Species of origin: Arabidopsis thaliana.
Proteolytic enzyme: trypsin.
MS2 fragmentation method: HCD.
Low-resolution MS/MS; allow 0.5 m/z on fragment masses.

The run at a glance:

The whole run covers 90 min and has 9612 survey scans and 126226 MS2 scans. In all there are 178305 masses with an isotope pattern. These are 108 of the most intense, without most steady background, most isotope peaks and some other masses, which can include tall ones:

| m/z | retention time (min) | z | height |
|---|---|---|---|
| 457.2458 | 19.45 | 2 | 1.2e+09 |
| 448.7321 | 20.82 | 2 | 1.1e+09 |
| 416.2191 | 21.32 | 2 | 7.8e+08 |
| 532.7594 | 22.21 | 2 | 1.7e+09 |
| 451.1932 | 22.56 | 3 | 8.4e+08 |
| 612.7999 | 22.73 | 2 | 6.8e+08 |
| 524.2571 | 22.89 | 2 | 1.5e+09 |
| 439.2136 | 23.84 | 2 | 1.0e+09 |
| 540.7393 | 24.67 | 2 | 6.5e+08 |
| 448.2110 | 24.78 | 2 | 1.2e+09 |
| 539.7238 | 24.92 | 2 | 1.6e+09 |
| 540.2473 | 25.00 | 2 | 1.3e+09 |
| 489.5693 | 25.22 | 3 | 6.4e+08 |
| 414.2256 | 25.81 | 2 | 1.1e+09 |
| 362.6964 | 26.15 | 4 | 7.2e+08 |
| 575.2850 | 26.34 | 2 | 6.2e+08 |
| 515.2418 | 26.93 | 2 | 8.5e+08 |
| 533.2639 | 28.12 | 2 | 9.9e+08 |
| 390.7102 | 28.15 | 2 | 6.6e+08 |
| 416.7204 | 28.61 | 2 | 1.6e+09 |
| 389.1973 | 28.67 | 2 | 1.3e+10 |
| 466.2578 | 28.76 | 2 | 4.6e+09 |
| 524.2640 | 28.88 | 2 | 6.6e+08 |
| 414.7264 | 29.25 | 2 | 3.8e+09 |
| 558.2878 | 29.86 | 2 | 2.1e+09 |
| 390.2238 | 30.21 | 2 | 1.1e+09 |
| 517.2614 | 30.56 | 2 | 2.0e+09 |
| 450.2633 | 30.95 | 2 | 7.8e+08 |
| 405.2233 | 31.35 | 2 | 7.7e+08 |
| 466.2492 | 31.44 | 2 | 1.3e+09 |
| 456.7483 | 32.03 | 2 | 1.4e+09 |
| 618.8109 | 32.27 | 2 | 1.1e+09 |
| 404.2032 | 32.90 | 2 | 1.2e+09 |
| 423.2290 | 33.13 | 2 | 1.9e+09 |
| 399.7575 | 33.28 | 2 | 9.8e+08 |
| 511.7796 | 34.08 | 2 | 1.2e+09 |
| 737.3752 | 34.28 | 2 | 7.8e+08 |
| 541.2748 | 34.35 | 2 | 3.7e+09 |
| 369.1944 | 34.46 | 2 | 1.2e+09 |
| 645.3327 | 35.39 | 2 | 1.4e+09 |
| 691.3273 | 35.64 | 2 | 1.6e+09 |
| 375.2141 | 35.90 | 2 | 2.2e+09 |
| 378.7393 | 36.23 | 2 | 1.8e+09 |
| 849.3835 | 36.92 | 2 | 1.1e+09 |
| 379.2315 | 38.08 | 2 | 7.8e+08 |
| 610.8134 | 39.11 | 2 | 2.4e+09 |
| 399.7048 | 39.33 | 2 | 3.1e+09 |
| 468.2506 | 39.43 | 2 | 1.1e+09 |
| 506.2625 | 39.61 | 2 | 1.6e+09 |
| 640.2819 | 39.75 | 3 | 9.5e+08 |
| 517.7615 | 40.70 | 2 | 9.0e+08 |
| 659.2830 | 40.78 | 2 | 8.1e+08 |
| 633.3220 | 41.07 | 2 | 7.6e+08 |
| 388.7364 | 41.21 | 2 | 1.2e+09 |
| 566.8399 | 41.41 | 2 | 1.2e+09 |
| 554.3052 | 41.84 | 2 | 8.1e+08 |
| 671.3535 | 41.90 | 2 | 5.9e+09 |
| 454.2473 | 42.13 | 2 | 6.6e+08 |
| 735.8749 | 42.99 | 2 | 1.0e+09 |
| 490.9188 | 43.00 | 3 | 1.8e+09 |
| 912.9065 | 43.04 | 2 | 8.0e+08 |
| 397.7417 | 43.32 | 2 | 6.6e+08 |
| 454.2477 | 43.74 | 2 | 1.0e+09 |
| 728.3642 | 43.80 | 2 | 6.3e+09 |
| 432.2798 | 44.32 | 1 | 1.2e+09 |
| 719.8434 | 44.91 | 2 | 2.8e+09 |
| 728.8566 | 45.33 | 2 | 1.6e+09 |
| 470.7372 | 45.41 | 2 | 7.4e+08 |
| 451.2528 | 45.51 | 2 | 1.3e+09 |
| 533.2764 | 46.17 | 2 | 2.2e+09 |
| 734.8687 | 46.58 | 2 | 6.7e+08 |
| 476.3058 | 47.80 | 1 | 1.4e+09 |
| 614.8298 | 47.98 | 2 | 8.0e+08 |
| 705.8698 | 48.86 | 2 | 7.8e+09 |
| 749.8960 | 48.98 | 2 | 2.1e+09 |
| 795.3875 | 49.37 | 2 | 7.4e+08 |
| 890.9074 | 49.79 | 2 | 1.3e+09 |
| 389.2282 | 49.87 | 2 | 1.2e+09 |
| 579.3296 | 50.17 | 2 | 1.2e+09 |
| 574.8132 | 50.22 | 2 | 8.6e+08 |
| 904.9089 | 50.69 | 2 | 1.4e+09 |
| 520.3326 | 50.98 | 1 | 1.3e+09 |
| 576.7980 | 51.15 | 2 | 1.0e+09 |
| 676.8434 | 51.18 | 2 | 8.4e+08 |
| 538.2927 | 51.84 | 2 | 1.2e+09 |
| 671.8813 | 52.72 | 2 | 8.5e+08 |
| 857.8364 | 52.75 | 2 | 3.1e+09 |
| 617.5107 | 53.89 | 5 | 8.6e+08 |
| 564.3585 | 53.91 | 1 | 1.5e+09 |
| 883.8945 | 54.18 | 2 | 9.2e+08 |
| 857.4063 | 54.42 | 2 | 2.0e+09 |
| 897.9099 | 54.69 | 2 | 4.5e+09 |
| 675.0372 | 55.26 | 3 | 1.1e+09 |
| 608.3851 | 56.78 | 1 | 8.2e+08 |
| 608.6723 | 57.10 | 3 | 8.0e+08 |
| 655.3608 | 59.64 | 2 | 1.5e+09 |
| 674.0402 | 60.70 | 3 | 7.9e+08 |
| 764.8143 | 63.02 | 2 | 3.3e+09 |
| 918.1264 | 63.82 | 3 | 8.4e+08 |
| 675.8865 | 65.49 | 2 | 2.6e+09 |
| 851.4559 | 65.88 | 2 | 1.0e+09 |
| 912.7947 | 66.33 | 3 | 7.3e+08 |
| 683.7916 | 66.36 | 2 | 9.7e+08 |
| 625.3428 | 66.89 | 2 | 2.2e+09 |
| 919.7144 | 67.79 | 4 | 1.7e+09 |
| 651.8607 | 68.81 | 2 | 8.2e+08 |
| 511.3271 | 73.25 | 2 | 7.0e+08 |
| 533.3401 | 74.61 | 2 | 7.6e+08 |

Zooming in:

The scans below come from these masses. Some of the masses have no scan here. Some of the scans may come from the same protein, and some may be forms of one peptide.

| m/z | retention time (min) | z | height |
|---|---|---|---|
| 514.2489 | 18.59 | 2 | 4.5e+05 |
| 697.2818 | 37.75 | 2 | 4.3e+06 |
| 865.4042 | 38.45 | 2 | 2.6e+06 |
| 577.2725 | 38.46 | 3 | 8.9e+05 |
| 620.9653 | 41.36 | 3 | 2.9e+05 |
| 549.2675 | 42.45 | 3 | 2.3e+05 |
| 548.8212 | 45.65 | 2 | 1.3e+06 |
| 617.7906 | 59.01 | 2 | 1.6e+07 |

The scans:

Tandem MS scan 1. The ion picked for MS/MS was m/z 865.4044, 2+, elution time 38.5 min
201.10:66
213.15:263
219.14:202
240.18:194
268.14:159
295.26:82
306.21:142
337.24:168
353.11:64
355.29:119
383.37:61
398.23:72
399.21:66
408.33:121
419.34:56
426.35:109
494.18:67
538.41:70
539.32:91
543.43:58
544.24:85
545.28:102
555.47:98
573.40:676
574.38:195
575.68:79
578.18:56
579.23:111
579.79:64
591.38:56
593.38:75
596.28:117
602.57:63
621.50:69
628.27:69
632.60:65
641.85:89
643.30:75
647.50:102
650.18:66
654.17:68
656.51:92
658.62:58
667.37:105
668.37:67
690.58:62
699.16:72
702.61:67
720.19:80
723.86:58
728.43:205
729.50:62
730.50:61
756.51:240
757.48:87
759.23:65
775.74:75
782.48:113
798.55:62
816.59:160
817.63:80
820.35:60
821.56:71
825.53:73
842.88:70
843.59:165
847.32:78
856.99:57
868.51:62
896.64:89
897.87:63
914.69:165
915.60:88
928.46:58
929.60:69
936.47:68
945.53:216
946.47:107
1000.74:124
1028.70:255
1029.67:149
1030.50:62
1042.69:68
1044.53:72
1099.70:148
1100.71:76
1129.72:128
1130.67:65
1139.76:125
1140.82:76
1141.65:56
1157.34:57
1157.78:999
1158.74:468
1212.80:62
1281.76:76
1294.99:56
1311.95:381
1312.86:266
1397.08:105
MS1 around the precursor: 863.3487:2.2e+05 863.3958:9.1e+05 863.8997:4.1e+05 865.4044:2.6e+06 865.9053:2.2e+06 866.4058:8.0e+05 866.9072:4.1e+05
Fragment assignments: b2 213.15; y2 219.14; y3 306.21; y4 419.34; y6-H2O 555.47; y6 573.40; y6 isotope 574.38; a6 591.38; b13++ 656.51; y7 702.61; a7 728.43; b7 756.51; b7 isotope 757.48; y8-H2O 798.55; y8 816.59; y8 isotope 817.63; b8-H2O 825.53; b8 843.59; b9-H2O 896.64; b9 914.69; b9 isotope 915.60; b10 1028.70; b10 isotope 1029.67; a11 1129.72; b11-H2O 1139.76; b11 1157.78; b11 isotope 1158.74; b13 1311.95; b13 isotope 1312.86
Match: IVYDAGHSANEPGISAE [99%]
Protein: Proline iminopeptidase (PIP, P93732)

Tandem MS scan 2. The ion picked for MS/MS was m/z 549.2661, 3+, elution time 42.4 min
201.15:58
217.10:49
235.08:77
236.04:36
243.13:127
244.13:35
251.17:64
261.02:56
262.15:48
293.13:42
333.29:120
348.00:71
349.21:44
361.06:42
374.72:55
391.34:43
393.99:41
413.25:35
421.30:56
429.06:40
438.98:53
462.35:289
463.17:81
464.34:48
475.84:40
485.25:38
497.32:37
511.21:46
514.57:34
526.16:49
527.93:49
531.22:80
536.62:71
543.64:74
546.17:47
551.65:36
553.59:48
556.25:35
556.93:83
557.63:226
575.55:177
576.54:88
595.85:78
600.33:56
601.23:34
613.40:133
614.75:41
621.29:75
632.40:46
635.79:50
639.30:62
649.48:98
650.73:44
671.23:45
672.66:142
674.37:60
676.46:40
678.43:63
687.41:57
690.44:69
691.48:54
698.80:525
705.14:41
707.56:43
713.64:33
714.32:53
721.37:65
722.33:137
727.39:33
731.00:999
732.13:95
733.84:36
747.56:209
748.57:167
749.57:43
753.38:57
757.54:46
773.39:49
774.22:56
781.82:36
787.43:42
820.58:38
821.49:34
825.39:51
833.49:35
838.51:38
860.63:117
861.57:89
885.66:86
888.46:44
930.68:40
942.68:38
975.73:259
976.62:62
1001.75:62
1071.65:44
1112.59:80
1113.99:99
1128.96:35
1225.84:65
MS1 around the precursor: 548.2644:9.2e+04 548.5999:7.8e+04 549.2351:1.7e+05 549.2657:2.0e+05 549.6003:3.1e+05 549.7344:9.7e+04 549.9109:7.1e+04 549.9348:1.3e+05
Fragment assignments: y3 333.29; b4 421.30; y4 462.35; y4 isotope 463.17; y10++ 556.93; y5 575.55; y5 isotope 576.54; y11++ 613.40; y6 690.44; y7 747.56; y8 860.63; y9 975.73; y9 isotope 976.62; b10 1071.65; y10 1112.59; y11 1225.84
Match: SVSM(+15.99)LHDLGDLEASR [99%]
Protein: hypothetical protein (AT9943_LOCUS19843, A0A7G2FGH9)

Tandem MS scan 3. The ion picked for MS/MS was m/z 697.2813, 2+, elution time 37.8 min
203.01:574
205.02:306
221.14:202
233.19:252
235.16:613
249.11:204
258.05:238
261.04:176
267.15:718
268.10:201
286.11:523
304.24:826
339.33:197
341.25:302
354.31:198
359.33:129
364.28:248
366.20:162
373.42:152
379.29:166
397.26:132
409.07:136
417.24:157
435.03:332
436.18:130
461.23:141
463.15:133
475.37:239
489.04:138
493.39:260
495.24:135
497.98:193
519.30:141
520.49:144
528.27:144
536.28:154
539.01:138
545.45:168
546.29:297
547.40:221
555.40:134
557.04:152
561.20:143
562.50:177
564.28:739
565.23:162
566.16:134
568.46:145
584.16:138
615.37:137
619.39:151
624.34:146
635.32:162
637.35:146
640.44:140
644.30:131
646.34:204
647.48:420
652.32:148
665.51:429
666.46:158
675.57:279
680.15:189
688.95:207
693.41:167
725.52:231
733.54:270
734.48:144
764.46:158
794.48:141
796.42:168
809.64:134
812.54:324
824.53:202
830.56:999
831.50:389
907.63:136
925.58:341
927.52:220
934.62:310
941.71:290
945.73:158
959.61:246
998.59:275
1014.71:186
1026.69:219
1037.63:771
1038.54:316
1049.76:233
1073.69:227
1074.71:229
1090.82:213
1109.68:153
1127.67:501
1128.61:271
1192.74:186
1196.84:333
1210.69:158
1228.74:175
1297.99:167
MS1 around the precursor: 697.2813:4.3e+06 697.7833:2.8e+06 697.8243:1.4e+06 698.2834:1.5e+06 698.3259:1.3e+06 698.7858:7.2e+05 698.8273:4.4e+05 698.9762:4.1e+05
Fragment assignments: b2 203.01; y2 267.15; b3-H2O 286.11; b3 304.24; b4-H2O 417.24; b4 435.03; b4 isotope 436.18; a5 536.28; b5-H2O 546.29; b5 564.28; b5 isotope 565.23; y6 733.54; y6 isotope 734.48; y7 830.56; y7 isotope 831.50; b8 927.52; y8 959.61; b9 998.59; b10 1127.67; b10 isotope 1128.61; b11 1228.74
Match: SDTMEPHEAETF [99%]
Protein: Proline iminopeptidase (PIP, P93732)

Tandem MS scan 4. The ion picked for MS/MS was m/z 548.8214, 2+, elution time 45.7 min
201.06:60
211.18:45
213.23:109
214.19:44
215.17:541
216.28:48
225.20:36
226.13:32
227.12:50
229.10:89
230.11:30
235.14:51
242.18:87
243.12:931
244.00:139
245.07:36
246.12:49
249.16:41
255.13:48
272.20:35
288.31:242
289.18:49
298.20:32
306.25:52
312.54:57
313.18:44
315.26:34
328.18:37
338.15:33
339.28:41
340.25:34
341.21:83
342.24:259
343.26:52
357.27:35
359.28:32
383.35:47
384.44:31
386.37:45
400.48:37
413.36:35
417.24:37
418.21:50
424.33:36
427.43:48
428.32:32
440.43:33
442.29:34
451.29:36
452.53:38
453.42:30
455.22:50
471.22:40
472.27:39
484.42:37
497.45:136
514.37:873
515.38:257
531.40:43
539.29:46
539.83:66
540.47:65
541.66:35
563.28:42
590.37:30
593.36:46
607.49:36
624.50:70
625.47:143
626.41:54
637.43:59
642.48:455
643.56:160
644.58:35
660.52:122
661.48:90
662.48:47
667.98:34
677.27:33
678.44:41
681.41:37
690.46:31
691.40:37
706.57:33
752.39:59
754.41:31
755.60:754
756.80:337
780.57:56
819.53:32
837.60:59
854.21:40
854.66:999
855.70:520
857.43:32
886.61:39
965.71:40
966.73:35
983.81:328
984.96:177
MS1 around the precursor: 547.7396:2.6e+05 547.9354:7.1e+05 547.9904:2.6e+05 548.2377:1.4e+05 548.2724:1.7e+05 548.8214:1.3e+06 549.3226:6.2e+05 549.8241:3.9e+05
Fragment assignments: a2 215.17; b2-H2O 225.20; b2 243.12; y2 288.31; b3 342.24; y3 417.24; y4-NH3 497.45; y4 514.37; y4 isotope 515.38; y5-NH3 625.47; y5-NH3 isotope 626.41; y5 642.48; y5 isotope 643.56; y6 755.60; y7 854.66; y7 isotope 855.70; y8 983.81; y8 isotope 984.96
Match: IEVLQPEIR [99%]
Protein: hypothetical protein (AT9943_LOCUS19843, A0A7G2FGH9)

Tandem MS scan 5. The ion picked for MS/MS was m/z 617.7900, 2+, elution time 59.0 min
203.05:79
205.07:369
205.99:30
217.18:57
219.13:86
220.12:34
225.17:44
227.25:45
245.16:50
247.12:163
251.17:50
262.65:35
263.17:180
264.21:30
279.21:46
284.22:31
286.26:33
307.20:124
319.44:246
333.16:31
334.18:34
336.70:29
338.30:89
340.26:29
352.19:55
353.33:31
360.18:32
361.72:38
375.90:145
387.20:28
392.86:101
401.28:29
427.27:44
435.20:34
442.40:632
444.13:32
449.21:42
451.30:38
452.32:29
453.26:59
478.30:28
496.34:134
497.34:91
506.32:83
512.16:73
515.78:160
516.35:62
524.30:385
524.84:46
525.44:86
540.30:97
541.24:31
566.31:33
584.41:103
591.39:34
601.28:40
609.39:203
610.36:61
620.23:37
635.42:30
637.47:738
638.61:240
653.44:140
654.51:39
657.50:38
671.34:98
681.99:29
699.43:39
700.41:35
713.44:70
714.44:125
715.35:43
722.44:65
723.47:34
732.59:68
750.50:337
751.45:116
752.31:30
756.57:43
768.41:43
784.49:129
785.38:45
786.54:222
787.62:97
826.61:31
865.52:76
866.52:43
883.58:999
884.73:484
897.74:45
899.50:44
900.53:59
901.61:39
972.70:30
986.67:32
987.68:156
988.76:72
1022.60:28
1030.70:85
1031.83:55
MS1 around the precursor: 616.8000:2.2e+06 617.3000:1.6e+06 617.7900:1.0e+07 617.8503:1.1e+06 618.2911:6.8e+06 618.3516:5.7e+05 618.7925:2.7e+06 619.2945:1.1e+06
Fragment assignments: b2 205.07; y2 247.12; b3-H2O 334.18; b3 352.19; y3 360.18; y8++ 442.40; b4 449.21; y9++ 515.78; y5 584.41; y6 699.43; y7-H2O 768.41; y7 786.54; y7 isotope 787.62; y8-H2O 865.52; y8-H2O isotope 866.52; y8 883.58; y8 isotope 884.73; y9 1030.70; y9 isotope 1031.83
Match: GFFPSDSHLLD [99%]
Protein: Proline iminopeptidase (PIP, P93732)

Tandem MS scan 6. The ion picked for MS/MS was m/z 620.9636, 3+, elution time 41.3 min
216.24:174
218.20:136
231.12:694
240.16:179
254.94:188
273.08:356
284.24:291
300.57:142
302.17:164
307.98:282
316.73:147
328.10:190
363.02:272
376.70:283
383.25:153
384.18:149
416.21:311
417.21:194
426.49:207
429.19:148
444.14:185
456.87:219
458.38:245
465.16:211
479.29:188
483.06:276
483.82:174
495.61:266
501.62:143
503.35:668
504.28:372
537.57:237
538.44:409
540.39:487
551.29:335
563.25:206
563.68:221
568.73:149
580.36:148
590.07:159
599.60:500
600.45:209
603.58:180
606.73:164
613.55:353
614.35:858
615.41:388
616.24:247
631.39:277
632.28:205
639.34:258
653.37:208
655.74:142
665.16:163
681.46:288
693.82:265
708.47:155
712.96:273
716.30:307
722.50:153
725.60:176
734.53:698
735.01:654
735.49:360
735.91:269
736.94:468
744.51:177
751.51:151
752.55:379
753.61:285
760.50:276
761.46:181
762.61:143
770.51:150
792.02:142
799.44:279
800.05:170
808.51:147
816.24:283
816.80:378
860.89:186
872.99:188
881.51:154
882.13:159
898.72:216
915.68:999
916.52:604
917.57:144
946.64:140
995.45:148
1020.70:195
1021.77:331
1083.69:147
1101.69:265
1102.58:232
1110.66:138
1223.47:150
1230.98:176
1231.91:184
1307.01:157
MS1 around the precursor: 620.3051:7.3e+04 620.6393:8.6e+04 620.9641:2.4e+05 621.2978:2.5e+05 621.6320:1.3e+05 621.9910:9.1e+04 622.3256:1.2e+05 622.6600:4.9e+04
Fragment assignments: y2 231.12; b3-H2O 284.24; b3 302.17; b4-H2O 383.25; y4 416.21; b8++ 458.38; y5 503.35; b5 538.44; b9++ 551.29; y6 631.39; b6 639.34; b7-H2O 734.53; b7 752.55; y7 760.50; b14++ 816.24; y15++ 881.51; b8 915.68; b8 isotope 916.52; y8 946.64; b9 1101.69; b9 isotope 1102.58
Match: VSDVHTLYWEQSGKPD [99%]
Protein: Proline iminopeptidase (PIP, P93732)

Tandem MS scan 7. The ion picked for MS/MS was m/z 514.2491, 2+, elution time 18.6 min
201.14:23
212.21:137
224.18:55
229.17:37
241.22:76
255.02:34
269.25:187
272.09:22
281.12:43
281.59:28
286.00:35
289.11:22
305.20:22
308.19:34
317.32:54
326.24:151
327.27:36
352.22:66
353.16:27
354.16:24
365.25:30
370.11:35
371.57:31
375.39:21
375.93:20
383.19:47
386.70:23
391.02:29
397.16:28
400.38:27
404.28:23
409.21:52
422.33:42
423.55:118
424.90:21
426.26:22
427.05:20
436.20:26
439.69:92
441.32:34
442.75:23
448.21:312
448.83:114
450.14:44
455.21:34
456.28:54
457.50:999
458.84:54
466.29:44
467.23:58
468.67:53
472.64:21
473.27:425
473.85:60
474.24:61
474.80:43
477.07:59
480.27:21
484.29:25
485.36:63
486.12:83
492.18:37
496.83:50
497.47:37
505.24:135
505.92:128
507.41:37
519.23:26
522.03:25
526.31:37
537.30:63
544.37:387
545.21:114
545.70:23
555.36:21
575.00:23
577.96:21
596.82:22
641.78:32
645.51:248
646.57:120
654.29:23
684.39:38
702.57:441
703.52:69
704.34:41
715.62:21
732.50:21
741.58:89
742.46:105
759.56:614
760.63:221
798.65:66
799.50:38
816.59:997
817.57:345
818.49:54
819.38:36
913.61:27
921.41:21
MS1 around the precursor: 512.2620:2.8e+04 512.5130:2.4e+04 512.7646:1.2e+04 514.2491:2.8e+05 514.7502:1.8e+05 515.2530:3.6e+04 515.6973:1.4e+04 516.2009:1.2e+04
Fragment assignments: b3 212.21; a4 241.22; b4 269.25; b5-H2O 308.19; b5 326.24; b6-H2O 365.25; b6 383.19; y10++ 457.50; b7-H2O 466.29; y4 473.27; b7 484.29; y11++ 486.12; precursor-H2O++ 505.24; y5 544.37; y5 isotope 545.21; b8 555.36; y6 645.51; y6 isotope 646.57; y7 702.57; y7 isotope 703.52; y8-H2O 741.58; y8-NH3 742.46; y8 759.56; y8 isotope 760.63; y9 816.59; y9 isotope 817.57; y10 913.61
Match: GGPGGGTAPSNR [99%]
Protein: Proline iminopeptidase (PIP, P93732)

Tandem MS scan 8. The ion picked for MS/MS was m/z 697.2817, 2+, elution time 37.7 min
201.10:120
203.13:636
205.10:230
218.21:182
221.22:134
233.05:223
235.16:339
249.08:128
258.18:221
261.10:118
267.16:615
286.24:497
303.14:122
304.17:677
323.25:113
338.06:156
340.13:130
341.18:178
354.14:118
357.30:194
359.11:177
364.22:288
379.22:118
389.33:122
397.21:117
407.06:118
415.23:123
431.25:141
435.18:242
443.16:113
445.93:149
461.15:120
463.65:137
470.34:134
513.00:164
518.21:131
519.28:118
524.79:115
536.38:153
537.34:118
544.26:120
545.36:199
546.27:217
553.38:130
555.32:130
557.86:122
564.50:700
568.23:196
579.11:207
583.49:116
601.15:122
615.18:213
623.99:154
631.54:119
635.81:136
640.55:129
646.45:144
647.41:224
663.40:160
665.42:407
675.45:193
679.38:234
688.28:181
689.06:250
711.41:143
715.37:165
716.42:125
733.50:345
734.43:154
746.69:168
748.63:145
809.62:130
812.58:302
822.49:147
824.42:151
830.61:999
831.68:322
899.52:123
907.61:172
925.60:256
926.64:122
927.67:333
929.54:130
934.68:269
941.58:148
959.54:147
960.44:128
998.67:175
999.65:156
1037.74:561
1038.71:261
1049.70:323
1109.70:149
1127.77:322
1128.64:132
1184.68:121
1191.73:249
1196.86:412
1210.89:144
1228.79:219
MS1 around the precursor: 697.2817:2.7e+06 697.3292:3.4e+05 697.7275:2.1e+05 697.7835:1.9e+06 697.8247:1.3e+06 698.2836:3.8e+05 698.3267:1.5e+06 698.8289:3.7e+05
Same precursor as scan 3 and at about the same time. Recurring here: that scan's b8, b9, b10, b11, y2, y6, y7 and y8.
Fragment assignments: b2 203.13; y2 267.16; b3-H2O 286.24; b3 304.17; b4 435.18; a5 536.38; b5 564.50; y6 733.50; y6 isotope 734.43; y7 830.61; y7 isotope 831.68; b8 927.67; y8 959.54; b9 998.67; b10-H2O 1109.70; b10 1127.77; b10 isotope 1128.64; y10 1191.73; b11 1228.79
Match: SDTMEPHEAETF [99%]
Protein: Proline iminopeptidase (PIP, P93732)

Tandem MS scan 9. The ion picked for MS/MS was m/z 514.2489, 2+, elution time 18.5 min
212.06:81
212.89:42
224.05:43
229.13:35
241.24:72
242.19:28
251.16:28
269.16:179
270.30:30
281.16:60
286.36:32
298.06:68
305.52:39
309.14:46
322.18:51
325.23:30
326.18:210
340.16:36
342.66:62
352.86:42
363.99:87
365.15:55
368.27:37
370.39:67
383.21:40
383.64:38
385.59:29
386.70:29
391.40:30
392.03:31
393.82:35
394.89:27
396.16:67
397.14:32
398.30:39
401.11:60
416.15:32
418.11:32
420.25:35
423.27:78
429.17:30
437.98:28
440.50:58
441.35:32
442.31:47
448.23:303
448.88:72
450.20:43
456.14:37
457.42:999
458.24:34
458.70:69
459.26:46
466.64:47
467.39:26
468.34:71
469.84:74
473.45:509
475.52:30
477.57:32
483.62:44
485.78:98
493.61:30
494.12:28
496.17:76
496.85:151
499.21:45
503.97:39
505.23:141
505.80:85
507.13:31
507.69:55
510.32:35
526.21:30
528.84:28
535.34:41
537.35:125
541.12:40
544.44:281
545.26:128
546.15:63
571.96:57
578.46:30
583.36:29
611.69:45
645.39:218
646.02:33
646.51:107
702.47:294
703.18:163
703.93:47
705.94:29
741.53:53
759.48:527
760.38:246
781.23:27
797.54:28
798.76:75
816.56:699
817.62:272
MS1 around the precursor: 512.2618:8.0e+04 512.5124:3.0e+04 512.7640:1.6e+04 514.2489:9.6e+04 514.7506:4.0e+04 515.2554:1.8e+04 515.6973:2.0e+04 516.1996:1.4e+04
The same precursor as scan 7 and at about the same time. Recurring here: that scan's y4, y5, y6, y7, y8, y9, y10++ and y11++.
Fragment assignments: b3 212.06; a4 241.24; b4-H2O 251.16; b4 269.16; b5 326.18; b6 383.21; y10++ 457.42; y4 473.45; y11++ 485.78; precursor-H2O++ 505.23; b8-H2O 537.35; y5 544.44; y5 isotope 545.26; y6 645.39; y7 702.47; y8 759.48; y8 isotope 760.38; y9 816.56; y9 isotope 817.62
Match: GGPGGGTAPSNR [99%]
Protein: Proline iminopeptidase (PIP, P93732)

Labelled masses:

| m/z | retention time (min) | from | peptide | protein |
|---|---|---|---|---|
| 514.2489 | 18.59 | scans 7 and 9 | GGPGGGTAPSNR | PIP |
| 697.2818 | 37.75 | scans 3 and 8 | SDTMEPHEAETF | PIP |
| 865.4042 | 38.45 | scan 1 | IVYDAGHSANEPGISAE | PIP |
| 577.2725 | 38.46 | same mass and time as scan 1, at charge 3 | IVYDAGHSANEPGISAE | PIP |
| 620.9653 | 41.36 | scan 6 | VSDVHTLYWEQSGKPD | PIP |
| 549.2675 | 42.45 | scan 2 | SVSM(+15.99)LHDLGDLEASR | hypothetical protein (A0A7G2FGH9) |
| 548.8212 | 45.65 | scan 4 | IEVLQPEIR | hypothetical protein (A0A7G2FGH9) |
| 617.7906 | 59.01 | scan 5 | GFFPSDSHLLD | PIP |

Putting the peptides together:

- Scans 1, 3, 5, 6, 7, 8 and 9: 5 peptides of Proline iminopeptidase (PIP, P93732). These scans cover residues 49-60, 80-95, 104-115, 301-311 and 351-367 of its 380 residues.
- Scans 2 and 4: 2 peptides of hypothetical protein (AT9943_LOCUS19843, A0A7G2FGH9). These scans cover residues 921-929 and 2420-2434 of its 4732 residues.